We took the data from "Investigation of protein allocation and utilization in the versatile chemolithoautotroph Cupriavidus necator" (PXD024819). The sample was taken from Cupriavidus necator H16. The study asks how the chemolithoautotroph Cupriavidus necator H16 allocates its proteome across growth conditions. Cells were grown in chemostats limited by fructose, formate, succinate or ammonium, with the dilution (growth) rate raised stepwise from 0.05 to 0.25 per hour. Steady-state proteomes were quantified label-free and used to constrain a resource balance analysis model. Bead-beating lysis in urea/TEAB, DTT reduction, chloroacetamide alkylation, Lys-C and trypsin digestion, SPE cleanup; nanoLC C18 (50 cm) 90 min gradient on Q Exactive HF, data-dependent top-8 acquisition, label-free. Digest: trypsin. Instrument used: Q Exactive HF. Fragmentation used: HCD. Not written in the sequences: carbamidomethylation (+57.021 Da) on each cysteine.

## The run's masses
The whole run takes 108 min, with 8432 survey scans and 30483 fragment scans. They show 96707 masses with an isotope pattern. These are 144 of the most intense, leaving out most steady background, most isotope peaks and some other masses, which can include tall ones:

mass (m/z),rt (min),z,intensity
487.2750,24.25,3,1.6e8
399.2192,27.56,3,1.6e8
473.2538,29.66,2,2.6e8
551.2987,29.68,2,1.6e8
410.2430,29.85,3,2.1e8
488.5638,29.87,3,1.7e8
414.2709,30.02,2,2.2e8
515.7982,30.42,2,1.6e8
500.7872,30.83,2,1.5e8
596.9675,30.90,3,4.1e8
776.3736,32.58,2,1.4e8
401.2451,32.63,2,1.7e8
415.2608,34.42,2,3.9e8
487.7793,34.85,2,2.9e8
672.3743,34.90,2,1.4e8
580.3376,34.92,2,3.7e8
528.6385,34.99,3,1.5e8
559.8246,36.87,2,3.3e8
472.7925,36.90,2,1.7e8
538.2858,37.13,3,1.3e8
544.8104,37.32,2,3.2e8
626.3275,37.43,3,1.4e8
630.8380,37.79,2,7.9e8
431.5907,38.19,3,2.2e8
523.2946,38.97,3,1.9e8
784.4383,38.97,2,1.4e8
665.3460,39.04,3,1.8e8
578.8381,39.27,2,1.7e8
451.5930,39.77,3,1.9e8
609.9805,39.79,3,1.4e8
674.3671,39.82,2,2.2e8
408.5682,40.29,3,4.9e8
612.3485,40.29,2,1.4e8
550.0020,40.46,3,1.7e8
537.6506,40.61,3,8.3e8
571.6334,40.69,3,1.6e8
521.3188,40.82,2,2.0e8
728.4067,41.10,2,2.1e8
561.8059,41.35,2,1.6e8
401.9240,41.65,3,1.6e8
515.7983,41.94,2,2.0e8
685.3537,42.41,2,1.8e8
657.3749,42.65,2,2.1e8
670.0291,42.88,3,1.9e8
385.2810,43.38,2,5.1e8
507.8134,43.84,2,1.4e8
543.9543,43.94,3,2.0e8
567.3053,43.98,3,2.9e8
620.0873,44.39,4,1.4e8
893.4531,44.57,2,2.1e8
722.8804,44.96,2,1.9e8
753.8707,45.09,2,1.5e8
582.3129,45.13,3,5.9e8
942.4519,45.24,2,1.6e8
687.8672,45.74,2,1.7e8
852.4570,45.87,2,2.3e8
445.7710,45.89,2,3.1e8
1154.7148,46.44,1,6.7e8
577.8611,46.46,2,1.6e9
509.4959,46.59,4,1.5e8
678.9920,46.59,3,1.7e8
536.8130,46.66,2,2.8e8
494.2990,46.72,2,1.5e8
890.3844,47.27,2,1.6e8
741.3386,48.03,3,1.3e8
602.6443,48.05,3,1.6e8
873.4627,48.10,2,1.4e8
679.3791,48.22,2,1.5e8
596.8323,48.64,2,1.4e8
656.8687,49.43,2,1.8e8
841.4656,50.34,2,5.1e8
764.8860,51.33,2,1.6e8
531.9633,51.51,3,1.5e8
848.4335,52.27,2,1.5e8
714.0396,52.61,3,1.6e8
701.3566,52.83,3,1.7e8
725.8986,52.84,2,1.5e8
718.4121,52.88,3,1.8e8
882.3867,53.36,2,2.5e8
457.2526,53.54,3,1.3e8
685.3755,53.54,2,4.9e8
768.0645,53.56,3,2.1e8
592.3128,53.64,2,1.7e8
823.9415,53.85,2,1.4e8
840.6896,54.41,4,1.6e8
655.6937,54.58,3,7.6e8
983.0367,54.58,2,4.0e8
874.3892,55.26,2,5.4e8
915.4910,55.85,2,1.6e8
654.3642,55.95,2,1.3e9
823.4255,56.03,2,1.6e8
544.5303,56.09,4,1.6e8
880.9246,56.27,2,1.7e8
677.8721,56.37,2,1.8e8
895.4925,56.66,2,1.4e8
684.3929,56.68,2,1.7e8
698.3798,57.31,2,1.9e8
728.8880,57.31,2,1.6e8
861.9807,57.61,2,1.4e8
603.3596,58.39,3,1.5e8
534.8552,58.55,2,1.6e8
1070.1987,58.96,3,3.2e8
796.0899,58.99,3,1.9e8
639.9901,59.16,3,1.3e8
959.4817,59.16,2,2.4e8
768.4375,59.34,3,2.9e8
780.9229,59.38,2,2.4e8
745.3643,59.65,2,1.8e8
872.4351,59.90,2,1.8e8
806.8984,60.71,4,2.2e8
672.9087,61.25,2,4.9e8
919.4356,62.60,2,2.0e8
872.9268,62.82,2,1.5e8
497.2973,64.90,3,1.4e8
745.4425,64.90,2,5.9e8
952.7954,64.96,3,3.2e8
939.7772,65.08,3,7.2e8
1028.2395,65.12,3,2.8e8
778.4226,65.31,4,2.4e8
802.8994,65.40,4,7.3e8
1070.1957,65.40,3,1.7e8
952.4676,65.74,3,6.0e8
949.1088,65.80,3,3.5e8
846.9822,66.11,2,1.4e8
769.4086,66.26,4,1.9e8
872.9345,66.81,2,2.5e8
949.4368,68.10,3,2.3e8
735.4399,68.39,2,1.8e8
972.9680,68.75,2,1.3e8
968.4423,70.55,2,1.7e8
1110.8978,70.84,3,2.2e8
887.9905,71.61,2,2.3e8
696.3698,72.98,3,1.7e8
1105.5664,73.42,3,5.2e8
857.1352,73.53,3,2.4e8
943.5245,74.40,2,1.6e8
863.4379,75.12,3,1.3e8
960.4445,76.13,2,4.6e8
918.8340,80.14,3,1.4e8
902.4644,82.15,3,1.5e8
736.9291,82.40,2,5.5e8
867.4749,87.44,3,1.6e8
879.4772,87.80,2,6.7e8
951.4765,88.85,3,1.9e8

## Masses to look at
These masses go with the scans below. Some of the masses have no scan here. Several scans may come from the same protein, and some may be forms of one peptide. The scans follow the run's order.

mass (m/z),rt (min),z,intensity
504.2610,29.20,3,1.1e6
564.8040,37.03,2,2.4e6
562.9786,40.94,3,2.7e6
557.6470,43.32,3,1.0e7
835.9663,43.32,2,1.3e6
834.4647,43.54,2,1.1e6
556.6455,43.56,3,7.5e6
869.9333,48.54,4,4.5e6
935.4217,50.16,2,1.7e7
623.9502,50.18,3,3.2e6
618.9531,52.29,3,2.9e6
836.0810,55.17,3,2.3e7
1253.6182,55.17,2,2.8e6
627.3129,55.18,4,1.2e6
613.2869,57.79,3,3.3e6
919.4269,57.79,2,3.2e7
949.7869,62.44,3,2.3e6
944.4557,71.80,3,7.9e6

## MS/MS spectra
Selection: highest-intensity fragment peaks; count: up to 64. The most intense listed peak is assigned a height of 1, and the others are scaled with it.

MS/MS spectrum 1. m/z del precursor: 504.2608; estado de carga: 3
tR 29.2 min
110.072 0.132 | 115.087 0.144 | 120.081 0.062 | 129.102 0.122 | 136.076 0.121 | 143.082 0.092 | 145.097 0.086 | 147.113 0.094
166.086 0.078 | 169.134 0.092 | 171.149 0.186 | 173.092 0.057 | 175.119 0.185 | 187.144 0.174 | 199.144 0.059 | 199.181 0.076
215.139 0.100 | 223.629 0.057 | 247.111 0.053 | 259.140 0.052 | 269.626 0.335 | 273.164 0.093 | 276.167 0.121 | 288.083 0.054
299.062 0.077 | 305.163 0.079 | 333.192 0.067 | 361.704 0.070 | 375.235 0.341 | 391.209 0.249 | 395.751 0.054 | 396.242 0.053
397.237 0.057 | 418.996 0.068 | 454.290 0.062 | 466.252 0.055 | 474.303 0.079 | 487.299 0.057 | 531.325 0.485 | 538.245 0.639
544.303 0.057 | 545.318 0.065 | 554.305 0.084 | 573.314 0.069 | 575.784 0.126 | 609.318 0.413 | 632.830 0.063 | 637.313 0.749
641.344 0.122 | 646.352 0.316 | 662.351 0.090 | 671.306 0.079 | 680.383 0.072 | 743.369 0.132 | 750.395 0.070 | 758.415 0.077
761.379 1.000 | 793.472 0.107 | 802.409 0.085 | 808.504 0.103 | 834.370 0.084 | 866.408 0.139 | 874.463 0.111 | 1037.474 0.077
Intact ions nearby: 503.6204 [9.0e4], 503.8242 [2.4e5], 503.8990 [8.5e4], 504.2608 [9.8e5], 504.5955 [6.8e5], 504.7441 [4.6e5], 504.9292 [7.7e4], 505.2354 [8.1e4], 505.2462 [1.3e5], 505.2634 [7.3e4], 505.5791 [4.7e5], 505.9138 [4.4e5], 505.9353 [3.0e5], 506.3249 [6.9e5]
Labelled peaks:
175.119,y1 +R
276.167,y2 +T
375.235,y3 +V
474.303,y4 +V
531.325,y5 +G
646.352,y6 +D
761.379,y7 +D
874.463,y8 +I
391.209,b3 +RYA
538.245,b4 +M(ox)
269.626,b4^2
637.313,b5 +V
750.395,b6 +I
1037.474,b9 +DDG
259.140,y2-NH3
743.369,y7-H2O
573.314,b5-CH4SO
609.318,a5
171.149,internal VV-CO
199.144,internal VV
247.111,internal M(ox)V
288.083,internal DDG
136.076,immonium Y
Top candidate: RYAM(ox)VIDDGVVTR (confidence 99%)

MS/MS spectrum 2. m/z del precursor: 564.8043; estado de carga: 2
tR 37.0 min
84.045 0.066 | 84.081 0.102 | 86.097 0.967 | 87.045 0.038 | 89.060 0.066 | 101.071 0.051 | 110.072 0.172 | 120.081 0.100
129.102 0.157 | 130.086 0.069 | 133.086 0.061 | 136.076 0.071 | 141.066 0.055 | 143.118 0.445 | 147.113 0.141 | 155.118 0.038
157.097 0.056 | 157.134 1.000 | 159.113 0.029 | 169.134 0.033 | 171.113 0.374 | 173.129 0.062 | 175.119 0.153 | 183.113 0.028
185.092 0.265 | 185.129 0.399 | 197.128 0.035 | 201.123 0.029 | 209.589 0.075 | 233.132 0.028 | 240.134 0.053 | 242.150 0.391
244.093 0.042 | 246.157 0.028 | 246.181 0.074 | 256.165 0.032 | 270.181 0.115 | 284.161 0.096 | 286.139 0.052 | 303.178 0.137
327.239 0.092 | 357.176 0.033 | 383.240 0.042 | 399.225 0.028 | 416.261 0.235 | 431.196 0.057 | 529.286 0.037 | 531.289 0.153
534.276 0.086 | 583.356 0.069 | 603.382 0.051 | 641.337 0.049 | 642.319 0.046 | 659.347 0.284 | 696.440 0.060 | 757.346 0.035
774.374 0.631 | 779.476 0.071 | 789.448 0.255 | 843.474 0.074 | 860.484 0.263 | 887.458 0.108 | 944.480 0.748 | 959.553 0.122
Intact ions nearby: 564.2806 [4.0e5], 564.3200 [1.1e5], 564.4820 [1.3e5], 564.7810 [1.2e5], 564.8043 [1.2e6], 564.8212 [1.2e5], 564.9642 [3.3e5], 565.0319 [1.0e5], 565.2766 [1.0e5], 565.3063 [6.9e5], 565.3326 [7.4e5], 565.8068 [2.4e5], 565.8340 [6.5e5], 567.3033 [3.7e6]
Labelled peaks:
175.119,y1 +R
246.157,y2 +A
303.178,y3 +G
416.261,y4 +L
531.289,y5 +D
659.347,y6 +Q
774.374,y7 +D
887.458,y8 +L
944.480,y9 +G
529.286,y10^2 +L
185.129,b2 +AL
242.150,b3 +G
641.337,y6-H2O
642.319,y6-NH3
757.346,y7-NH3
157.134,a2
143.118,internal LG-CO
171.113,internal LG
244.093,internal DQ
286.139,internal GLD
357.176,internal LDQ
399.225,internal LGLD
84.045,immonium Q-NH3
86.097,immonium L/I
101.071,immonium Q
Top candidate: ALGLDQDLGAR (confidence 99%)

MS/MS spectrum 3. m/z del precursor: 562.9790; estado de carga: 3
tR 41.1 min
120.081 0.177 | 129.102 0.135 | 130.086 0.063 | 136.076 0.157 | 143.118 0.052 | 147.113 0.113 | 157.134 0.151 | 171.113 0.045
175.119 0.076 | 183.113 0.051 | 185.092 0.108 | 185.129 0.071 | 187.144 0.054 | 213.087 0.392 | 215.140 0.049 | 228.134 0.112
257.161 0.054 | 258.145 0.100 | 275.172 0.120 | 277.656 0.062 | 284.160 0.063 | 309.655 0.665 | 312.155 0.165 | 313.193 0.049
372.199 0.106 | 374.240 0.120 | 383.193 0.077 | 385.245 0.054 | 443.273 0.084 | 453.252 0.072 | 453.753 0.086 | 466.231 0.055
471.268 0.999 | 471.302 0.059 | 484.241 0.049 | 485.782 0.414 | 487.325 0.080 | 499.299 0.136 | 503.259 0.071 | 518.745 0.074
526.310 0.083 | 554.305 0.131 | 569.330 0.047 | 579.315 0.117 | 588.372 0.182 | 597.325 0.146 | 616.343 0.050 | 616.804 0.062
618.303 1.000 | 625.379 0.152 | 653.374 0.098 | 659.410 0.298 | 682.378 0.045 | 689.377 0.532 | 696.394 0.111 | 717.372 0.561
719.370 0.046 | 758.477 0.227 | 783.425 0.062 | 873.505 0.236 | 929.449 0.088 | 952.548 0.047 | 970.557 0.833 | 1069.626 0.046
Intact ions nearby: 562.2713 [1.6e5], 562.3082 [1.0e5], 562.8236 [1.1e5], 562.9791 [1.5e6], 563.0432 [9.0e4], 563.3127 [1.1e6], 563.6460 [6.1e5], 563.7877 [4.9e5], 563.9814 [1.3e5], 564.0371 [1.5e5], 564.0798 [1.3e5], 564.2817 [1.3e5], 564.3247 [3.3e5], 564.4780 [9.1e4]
Labelled peaks:
147.113,y1 +K
275.172,y2 +Q
374.240,y3 +V
487.325,y4 +L
588.372,y5 +T
659.410,y6 +A
758.477,y7 +V
873.505,y8 +D
970.557,y9 +P
485.782,y9^2
1069.626,y10 +V
372.199,b4
471.268,b5 +V
618.303,b6 +M(ox)
309.655,b6^2
717.372,b7 +V
929.449,b9 +PD
129.102,y1-H2O
130.086,y1-NH3
257.161,y2-H2O
258.145,y2-NH3
952.548,y9-H2O
526.310,y10-H2O^2
453.252,b5-H2O
554.305,b6-CH4SO
653.374,b7-CH4SO
443.273,a5
689.377,a7
143.118,internal VA-CO
171.113,internal VA
185.092,internal PD-CO
187.144,internal TL-CO
213.087,internal PD
215.140,internal TL
228.134,internal VQ
312.155,internal VPD
383.193,internal PDVA
385.245,internal VATL
484.241,internal PDVAT
597.325,internal PDVATL
Top candidate: RSAGVM(ox)VPDVATLVQK (confidence 99%)

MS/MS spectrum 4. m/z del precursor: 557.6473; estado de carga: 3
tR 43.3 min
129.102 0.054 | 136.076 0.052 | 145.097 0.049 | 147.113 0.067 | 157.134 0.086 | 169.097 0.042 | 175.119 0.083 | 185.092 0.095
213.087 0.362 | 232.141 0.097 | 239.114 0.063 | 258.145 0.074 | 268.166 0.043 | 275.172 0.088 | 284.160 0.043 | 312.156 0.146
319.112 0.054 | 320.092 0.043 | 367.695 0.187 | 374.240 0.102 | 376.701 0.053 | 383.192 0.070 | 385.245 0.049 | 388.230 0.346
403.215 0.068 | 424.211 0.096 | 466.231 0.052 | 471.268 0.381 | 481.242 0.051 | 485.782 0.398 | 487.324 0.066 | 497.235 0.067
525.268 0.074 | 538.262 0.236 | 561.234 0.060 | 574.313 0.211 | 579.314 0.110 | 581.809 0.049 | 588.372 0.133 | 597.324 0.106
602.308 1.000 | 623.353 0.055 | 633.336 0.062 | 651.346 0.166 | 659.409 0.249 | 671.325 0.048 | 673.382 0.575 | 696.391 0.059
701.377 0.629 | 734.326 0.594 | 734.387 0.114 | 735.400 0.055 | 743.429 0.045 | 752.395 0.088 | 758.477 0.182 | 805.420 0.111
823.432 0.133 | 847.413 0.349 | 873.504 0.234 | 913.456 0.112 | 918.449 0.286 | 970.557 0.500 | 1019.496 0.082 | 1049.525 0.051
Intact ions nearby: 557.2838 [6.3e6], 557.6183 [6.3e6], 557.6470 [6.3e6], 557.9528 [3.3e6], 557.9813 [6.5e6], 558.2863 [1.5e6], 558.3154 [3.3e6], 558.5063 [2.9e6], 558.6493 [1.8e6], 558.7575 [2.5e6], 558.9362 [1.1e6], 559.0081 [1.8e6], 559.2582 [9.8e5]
Compared with scan 3, this peptide measures about 16.00 Da lighter. The peaks in common include scan 3's y3, y4, y5, y6, y7, y8, y9 and y9^2. Moved by the same mass: scan 3's b6 to 602.308, b7 to 701.377, b9 to 913.456.
Labelled peaks:
147.113,y1 +K
275.172,y2 +Q
374.240,y3 +V
487.324,y4 +L
588.372,y5 +T
659.409,y6 +A
758.477,y7 +V
873.504,y8 +D
970.557,y9 +P
485.782,y9^2
471.268,b5
602.308,b6 +M
701.377,b7 +V
913.456,b9 +PD
129.102,y1-H2O
258.145,y2-NH3
574.313,a6
673.382,a7
185.092,internal PD-CO
213.087,internal PD
312.156,internal VPD
383.192,internal PDVA
385.245,internal VATL
597.324,internal PDVATL
Top candidate: RSAGVMVPDVATLVQK (confidence 99%)

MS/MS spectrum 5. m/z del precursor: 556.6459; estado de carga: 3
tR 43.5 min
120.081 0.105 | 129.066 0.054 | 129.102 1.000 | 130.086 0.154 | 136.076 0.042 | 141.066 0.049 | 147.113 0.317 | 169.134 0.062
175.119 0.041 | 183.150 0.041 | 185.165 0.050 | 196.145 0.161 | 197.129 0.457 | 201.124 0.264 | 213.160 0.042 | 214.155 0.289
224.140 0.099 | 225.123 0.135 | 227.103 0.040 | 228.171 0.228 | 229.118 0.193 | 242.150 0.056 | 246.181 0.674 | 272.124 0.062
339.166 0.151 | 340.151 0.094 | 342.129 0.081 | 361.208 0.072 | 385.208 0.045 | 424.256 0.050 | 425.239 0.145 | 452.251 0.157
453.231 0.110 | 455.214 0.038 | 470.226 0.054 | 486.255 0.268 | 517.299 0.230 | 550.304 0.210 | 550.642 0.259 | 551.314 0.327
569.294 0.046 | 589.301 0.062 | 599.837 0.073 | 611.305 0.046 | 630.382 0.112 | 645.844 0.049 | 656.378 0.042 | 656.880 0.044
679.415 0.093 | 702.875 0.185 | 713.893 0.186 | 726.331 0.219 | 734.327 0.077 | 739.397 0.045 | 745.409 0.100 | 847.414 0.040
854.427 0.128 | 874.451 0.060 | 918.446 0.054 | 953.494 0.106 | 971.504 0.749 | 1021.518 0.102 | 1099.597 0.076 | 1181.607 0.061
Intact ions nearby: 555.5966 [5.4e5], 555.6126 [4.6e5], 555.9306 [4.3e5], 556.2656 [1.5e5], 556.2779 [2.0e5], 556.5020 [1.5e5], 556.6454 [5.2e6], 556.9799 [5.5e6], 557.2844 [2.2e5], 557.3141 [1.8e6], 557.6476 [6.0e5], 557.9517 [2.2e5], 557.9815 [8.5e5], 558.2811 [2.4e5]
Labelled peaks:
147.113,y1 +K
246.181,y2 +V
361.208,y3 +D
517.299,y5 +GV
630.382,y6 +L
745.409,y7 +D
874.451,y8 +E
971.504,y9 +P
486.255,y9^2
1099.597,y10 +K
550.304,y10^2
599.837,y11^2 +V
656.378,y12^2 +I
713.893,y13^2 +D
242.150,b2 +QL
129.102,y1-H2O
130.086,y1-NH3
228.171,y2-H2O
953.494,y9-H2O
224.140,b2-H2O
225.123,b2-NH3
339.166,b3-H2O
340.151,b3-NH3
452.251,b4-H2O
453.231,b4-NH3
551.314,b5-H2O
679.415,b6-H2O
1021.518,b9-NH3
645.844,b12-NH3^2
702.875,b13-H2O^2
214.155,a2
550.642,prec-H2O^3
185.165,internal IV-CO
201.124,internal LD-CO
213.160,internal IV
227.103,internal PE
229.118,internal LD
272.124,internal GVD
342.129,internal PED
385.208,internal DLGV
455.214,internal PEDL
470.226,internal KPED
611.305,internal PEDLGV
656.880,y12^2 M+1
Top candidate: QLDIVKPEDLGVDVK (confidence 99%)

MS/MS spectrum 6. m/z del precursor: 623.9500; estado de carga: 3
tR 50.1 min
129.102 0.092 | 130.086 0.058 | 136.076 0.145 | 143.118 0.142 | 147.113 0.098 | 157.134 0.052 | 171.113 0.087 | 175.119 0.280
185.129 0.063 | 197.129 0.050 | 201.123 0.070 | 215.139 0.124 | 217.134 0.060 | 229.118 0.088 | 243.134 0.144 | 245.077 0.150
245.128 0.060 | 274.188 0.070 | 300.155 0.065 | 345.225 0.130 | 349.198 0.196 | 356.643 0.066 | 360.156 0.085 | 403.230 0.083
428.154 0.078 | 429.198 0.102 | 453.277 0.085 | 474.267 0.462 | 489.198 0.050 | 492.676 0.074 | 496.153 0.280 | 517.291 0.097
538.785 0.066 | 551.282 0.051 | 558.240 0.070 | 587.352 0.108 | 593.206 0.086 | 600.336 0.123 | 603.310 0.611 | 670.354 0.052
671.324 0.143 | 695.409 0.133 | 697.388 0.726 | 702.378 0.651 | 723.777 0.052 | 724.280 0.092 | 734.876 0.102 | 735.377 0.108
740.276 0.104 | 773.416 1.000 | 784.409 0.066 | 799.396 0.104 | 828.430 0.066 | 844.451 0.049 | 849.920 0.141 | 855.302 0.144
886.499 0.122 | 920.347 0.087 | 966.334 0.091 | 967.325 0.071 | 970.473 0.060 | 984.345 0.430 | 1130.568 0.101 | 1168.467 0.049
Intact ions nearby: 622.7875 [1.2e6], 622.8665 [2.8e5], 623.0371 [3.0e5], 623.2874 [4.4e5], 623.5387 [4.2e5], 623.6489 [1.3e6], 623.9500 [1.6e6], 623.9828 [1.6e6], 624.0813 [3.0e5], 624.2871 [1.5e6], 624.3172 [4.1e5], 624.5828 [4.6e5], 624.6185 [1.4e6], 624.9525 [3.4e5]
Labelled peaks:
175.119,y1 +R
274.188,y2 +V
345.225,y3 +A
474.267,y4 +E
603.310,y5 +E
702.378,y6 +V
773.416,y7 +A
886.499,y8 +I
1130.568,y10 +DE
496.153,b4
593.206,b5 +P
740.276,b6 +F
855.302,b7 +D
984.345,b8 +E
1168.467,b10 +IA
920.347,b8-CH4SO
966.334,b8-H2O
967.325,b8-NH3
143.118,internal AV-CO
157.134,internal IA-CO
171.113,internal AV
185.129,internal IA
201.123,internal VE-CO
215.139,internal EI-CO
217.134,internal PF-CO
229.118,internal VE
243.134,internal EI
245.077,internal DE
245.128,internal PF
300.155,internal AVE
360.156,internal PFD
429.198,internal DEIA
489.198,internal PFDE
Top candidate: M(ox)SM(ox)NPFDEIAVEEAVR (confidence 99%)

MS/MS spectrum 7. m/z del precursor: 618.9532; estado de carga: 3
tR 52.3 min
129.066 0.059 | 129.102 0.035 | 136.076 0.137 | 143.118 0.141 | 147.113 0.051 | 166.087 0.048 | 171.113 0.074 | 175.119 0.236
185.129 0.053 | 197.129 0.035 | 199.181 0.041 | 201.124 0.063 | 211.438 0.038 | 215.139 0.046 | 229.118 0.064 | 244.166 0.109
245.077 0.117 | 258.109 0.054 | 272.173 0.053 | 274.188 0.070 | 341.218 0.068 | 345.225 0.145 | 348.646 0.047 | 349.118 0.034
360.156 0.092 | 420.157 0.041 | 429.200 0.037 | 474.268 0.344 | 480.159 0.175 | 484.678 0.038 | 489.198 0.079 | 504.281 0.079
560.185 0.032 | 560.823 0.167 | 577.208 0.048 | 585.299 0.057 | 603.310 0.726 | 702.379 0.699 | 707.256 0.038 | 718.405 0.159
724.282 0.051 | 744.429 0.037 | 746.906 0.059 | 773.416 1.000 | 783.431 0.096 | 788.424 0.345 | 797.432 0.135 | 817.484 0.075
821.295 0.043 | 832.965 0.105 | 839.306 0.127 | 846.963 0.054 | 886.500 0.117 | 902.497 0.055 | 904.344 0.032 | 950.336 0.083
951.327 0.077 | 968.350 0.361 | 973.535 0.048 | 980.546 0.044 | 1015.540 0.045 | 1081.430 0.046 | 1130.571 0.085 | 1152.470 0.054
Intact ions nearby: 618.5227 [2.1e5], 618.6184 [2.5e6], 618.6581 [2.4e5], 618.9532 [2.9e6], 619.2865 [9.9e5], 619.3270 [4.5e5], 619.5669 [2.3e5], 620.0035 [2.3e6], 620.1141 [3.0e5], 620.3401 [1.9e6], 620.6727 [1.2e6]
Labelled peaks:
175.119,y1 +R
274.188,y2 +V
345.225,y3 +A
474.268,y4 +E
603.310,y5 +E
702.379,y6 +V
773.416,y7 +A
886.500,y8 +I
1015.540,y9 +E
1130.571,y10 +D
480.159,b4
577.208,b5 +P
724.282,b6 +F
839.306,b7 +D
968.350,b8 +E
1081.430,b9 +I
1152.470,b10 +A
585.299,y5-H2O
560.185,b5-NH3
707.256,b6-NH3
821.295,b7-H2O
950.336,b8-H2O
951.327,b8-NH3
143.118,internal AV-CO
171.113,internal AV
185.129,internal IA
201.124,internal VE-CO
229.118,internal VE
245.077,internal DE
360.156,internal PFD
429.200,internal DEIA
489.198,internal PFDE
Top candidate: M(ox)SMNPFDEIAVEEAVR at M+1 (confidence 85%) / MSM(ox)NPFDEIAVEEAVR at M+1 (confidence 15%)

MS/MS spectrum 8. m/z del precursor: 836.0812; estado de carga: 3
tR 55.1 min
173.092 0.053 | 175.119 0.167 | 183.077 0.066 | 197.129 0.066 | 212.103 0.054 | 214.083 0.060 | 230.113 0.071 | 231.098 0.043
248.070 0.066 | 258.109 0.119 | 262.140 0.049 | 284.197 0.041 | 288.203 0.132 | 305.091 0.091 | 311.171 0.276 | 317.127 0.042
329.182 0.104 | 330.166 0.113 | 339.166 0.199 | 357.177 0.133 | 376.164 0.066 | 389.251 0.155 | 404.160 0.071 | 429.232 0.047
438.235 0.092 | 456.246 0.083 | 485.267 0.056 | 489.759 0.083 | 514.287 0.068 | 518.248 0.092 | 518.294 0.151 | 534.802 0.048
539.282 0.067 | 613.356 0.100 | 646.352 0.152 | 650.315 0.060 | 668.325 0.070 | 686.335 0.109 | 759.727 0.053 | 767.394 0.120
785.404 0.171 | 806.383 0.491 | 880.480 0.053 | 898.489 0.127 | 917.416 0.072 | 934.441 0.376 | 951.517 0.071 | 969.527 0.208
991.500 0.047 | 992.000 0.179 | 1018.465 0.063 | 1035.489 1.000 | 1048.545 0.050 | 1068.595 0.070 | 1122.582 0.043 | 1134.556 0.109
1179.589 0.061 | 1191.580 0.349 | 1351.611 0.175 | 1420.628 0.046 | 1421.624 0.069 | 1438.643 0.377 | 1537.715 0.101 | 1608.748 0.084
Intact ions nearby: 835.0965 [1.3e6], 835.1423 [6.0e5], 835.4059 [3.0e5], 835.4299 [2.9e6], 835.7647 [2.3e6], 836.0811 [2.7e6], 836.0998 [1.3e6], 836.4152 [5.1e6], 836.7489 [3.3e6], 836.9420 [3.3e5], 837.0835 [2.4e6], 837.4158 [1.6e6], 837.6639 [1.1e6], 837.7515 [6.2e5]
Labelled peaks:
175.119,y1 +R
288.203,y2 +L
389.251,y3 +T
518.294,y4 +E
646.352,y5 +Q
806.383,y6 +C
934.441,y7 +Q
1035.489,y8 +T
518.248,y8^2
1134.556,y9 +V
1191.580,y10 +G
1351.611,y11 +C
1438.643,y12 +S
1537.715,y13 +V
1608.748,y14 +A
258.109,b3 +EAG
357.177,b4 +V
456.246,b5 +V
686.335,b7 +TE
785.404,b8 +V
898.489,b9 +I
969.527,b10 +A
1068.595,b11 +V
917.416,y7-NH3
1018.465,y8-NH3
1420.628,y12-H2O
1421.624,y12-NH3
183.077,b2-H2O
339.166,b4-H2O
438.235,b5-H2O
539.282,b6-H2O
668.325,b7-H2O
767.394,b8-H2O
880.480,b9-H2O
951.517,b10-H2O
173.092,a2
230.113,a3
329.182,a4
231.098,internal TE
248.070,internal SC
284.197,internal VIA
305.091,internal SCG
317.127,internal CGV
330.166,internal VTE
404.160,internal VSCG
429.232,internal VVTE
Top candidate: EAGVVTEVIAVSCGVTQCQETLR (confidence 99%)

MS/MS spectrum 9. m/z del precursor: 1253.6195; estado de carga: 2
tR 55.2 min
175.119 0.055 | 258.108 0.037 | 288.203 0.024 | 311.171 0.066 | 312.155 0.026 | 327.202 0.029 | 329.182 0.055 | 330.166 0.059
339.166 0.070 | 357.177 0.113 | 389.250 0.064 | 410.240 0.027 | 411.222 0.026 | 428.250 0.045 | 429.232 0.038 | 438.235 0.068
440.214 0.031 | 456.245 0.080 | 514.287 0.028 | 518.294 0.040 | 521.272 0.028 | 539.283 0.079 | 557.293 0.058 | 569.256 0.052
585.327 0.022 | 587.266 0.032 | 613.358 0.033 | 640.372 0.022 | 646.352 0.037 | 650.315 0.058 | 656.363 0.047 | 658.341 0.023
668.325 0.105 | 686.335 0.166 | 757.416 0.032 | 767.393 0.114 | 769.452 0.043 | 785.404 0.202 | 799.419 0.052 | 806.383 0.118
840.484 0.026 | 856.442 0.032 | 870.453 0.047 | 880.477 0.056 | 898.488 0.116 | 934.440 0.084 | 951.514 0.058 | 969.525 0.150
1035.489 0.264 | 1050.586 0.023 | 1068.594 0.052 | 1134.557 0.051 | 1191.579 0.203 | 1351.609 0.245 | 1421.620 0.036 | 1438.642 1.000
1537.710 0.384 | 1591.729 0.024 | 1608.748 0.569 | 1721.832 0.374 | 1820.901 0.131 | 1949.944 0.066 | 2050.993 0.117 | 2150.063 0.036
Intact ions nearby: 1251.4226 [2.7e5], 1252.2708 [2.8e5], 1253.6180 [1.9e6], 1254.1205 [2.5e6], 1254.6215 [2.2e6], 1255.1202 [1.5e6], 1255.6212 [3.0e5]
Same neutral mass as scan 8, in a different charge state and at about the same time. Recurring here: that scan's y7, y8, y9, y10, y11, y12, y13 and y14.
Labelled peaks:
175.119,y1 +R
288.203,y2 +L
389.250,y3 +T
518.294,y4 +E
646.352,y5 +Q
806.383,y6 +C
934.440,y7 +Q
1035.489,y8 +T
1134.557,y9 +V
1191.579,y10 +G
1351.609,y11 +C
1438.642,y12 +S
1537.710,y13 +V
1608.748,y14 +A
1721.832,y15 +I
1820.901,y16 +V
1949.944,y17 +E
2050.993,y18 +T
2150.063,y19 +V
258.108,b3 +EAG
357.177,b4 +V
456.245,b5 +V
557.293,b6 +T
686.335,b7 +E
785.404,b8 +V
898.488,b9 +I
969.525,b10 +A
1068.594,b11 +V
1421.620,y12-NH3
1591.729,y14-NH3
339.166,b4-H2O
438.235,b5-H2O
539.283,b6-H2O
668.325,b7-H2O
767.393,b8-H2O
880.477,b9-H2O
951.514,b10-H2O
1050.586,b11-H2O
329.182,a4
428.250,a5
658.341,a7
312.155,internal VTE-H2O
327.202,internal AGVV
330.166,internal VTE
429.232,internal VVTE
Top candidate: EAGVVTEVIAVSCGVTQCQETLR (confidence 99%)

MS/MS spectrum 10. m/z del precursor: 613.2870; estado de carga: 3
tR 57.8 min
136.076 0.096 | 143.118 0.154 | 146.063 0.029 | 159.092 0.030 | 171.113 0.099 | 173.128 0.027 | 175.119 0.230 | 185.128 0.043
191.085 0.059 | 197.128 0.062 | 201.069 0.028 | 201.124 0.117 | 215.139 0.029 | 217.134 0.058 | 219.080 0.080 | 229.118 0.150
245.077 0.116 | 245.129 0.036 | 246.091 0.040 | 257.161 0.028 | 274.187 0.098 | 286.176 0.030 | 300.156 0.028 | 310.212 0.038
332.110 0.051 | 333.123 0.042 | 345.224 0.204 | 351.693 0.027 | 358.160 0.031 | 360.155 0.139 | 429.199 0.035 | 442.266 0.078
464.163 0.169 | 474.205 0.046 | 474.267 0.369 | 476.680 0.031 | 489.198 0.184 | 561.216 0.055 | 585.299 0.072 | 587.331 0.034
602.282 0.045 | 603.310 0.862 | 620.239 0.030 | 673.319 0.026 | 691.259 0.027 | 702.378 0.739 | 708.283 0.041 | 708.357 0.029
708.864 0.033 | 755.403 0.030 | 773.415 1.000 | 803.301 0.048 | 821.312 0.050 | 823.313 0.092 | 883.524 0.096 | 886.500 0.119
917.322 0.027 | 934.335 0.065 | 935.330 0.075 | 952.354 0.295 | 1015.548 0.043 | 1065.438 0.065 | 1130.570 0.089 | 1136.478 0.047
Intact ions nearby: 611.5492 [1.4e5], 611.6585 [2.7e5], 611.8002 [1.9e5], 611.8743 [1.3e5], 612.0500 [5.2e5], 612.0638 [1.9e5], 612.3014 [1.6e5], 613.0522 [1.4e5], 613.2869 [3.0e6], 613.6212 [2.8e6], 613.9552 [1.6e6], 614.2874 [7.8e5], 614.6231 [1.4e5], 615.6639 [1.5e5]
Against scan 6, this peptide measures about 31.99 Da lighter. Shared peaks include that scan's y2, y3, y4, y5, y6, y7, y8 and y10. Shifted by that mass: that scan's b4 to 464.163, b5 to 561.216, b6 to 708.283, b7 to 823.313, b8 to 952.354.
Labelled peaks:
175.119,y1 +R
274.187,y2 +V
345.224,y3 +A
474.267,y4 +E
603.310,y5 +E
702.378,y6 +V
351.693,y6^2
773.415,y7 +A
886.500,y8 +I
1015.548,y9 +E
1130.570,y10 +D
219.080,b2 +MS
464.163,b4 +MN
561.216,b5 +P
708.283,b6 +F
823.313,b7 +D
952.354,b8 +E
1065.438,b9 +I
1136.478,b10 +A
257.161,y2-NH3
585.299,y5-H2O
755.403,y7-H2O
201.069,b2-H2O
332.110,b3-H2O
691.259,b6-NH3
935.330,b8-NH3
191.085,a2
143.118,internal AV-CO
171.113,internal AV
185.128,internal IA
201.124,internal VE-CO
217.134,internal PF-CO
229.118,internal VE
245.077,internal DE
245.129,internal PF
246.091,internal MN
300.156,internal AVE
333.123,internal SMN
358.160,internal DEI
360.155,internal PFD
429.199,internal DEIA
489.198,internal PFDE
602.282,internal PFDEI
673.319,internal PFDEIA
Top candidate: MSMNPFDEIAVEEAVR (confidence 99%)

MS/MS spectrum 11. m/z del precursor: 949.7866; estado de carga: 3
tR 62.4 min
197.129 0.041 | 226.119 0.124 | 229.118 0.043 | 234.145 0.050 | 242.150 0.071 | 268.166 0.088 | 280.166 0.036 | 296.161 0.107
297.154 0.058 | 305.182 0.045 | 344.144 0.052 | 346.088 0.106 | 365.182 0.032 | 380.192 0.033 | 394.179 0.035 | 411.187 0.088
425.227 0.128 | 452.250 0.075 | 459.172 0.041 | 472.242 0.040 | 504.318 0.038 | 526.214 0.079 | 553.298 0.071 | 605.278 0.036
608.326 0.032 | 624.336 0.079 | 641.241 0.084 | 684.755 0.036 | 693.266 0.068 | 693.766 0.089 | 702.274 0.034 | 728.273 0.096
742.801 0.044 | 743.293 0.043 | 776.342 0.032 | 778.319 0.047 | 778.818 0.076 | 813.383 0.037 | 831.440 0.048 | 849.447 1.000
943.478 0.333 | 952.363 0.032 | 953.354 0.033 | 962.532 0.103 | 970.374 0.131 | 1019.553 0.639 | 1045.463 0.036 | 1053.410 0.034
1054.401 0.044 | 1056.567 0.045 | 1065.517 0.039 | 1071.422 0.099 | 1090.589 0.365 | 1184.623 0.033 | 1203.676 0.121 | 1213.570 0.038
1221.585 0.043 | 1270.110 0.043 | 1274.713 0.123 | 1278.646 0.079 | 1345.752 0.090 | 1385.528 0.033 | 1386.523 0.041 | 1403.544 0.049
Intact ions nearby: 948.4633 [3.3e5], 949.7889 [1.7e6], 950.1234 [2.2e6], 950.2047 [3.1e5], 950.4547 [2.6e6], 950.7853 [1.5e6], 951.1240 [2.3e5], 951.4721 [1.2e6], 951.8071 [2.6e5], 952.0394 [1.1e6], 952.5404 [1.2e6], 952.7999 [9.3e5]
Labelled peaks:
234.145,y2 +SK
305.182,y3 +A
452.250,y4 +F
553.298,y5 +T
624.336,y6 +A
849.447,y8 +PQ
425.227,y8^2
962.532,y9 +L
1019.553,y10 +G
1090.589,y11 +A
1203.676,y12 +L
1274.713,y13 +A
1345.752,y14 +A
296.161,b3 +(pyro)-QAI
411.187,b4 +D
526.214,b5 +D
641.241,b6 +D
728.273,b7 +S
970.374,b9 +NQ
1071.422,b10 +T
1403.544,b13 +GQM(ox)
831.440,y8-H2O
952.363,b9-H2O
953.354,b9-NH3
1053.410,b10-H2O
1054.401,b10-NH3
1385.528,b13-H2O
1386.523,b13-NH3
268.166,a3
226.119,internal PQ
229.118,internal ID
242.150,internal VAA
297.154,internal PQA
344.144,internal IDD
346.088,internal DDD
459.172,internal IDDD
Top candidate: (pyro)-QAIDDDSNQTGQM(ox)VAALAGLPQATFASK (confidence 99%)

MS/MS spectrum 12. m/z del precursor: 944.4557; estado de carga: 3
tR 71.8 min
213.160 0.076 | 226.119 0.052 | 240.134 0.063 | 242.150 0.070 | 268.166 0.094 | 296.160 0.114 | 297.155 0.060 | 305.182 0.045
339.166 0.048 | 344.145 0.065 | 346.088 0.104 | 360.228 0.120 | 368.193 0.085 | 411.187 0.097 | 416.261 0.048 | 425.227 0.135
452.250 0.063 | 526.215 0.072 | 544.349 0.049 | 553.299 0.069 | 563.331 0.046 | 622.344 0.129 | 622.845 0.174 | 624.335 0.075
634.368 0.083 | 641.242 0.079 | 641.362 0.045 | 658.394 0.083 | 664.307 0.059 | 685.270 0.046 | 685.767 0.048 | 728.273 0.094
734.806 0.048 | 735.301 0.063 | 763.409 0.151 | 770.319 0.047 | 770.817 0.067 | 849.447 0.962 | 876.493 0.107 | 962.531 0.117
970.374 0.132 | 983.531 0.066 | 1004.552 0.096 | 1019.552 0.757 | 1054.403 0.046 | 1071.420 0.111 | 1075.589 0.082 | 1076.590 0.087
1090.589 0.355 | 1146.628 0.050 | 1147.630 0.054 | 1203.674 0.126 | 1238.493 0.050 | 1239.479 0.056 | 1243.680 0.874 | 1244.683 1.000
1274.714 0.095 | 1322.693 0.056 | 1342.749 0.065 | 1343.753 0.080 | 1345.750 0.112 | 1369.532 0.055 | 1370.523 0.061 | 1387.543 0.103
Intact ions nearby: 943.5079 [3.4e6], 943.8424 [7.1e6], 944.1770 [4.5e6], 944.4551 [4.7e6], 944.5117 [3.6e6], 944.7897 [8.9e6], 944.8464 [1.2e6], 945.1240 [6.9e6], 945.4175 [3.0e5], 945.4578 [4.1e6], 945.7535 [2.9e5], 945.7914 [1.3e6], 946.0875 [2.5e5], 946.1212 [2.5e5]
Relative to scan 11, this peptide measures about 15.99 Da lighter. The peaks in common include scan 11's y8, y8^2, y9, y10, y11, y12, y13 and y14. Moved by the same mass: that scan's b13 to 1387.543.
Labelled peaks:
305.182,y3 +ASK
452.250,y4 +F
553.299,y5 +T
624.335,y6 +A
849.447,y8 +PQ
425.227,y8^2
962.531,y9 +L
1019.552,y10 +G
1090.589,y11 +A
1203.674,y12 +L
1274.714,y13 +A
1345.750,y14 +A
296.160,b3 +(pyro)-QAI
411.187,b4 +D
526.215,b5 +D
641.242,b6 +D
728.273,b7 +S
970.374,b9 +NQ
1071.420,b10 +T
1387.543,b13 +GQM
1054.403,b10-NH3
1238.493,b12-H2O
1239.479,b12-NH3
1369.532,b13-H2O
1370.523,b13-NH3
268.166,a3
226.119,internal PQ
242.150,internal VAA
297.155,internal PQA
344.145,internal IDD
346.088,internal DDD
Top candidate: (pyro)-QAIDDDSNQTGQMVAALAGLPQATFASK (confidence 99%)

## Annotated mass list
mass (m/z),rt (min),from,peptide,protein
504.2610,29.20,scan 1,RYAM(ox)VIDDGVVTR,Glutathione-dependent peroxiredoxin (Q0K6N0)
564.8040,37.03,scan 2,ALGLDQDLGAR,Glutathione-dependent peroxiredoxin (Q0K6N0)
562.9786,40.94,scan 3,RSAGVM(ox)VPDVATLVQK,fixA
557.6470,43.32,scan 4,RSAGVMVPDVATLVQK,fixA
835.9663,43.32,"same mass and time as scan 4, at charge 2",RSAGVMVPDVATLVQK,fixA
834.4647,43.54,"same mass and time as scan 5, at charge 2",QLDIVKPEDLGVDVK,fixA
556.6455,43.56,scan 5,QLDIVKPEDLGVDVK,fixA
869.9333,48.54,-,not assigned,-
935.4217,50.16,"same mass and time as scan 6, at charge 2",M(ox)SM(ox)NPFDEIAVEEAVR,fixA
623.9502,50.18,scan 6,M(ox)SM(ox)NPFDEIAVEEAVR,fixA
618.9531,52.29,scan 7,M(ox)SMNPFDEIAVEEAVR at M+1 (site uncertain),fixA
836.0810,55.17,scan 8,EAGVVTEVIAVSCGVTQCQETLR,fixA
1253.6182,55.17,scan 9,EAGVVTEVIAVSCGVTQCQETLR,fixA
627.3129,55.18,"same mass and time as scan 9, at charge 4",EAGVVTEVIAVSCGVTQCQETLR,fixA
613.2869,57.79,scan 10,MSMNPFDEIAVEEAVR,fixA
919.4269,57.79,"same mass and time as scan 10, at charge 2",MSMNPFDEIAVEEAVR,fixA
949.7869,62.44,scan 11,(pyro)-QAIDDDSNQTGQM(ox)VAALAGLPQATFASK,fixA
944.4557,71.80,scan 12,(pyro)-QAIDDDSNQTGQMVAALAGLPQATFASK,fixA

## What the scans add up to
- Scans 1 and 2: 2 peptides of Glutathione-dependent peroxiredoxin (H16_A3267, Q0K6N0). These scans cover residues 115-125 and 133-145 of its 168 residues.
- Scans 3, 4, 5, 6, 7, 8, 9, 10, 11 and 12: 5 peptides of Electron transfer flavoprotein subunit beta (fixA, Q0KDG0). These scans cover residues 33-48, 51-73, 118-145, 198-212 and 226-241 of its 249 residues.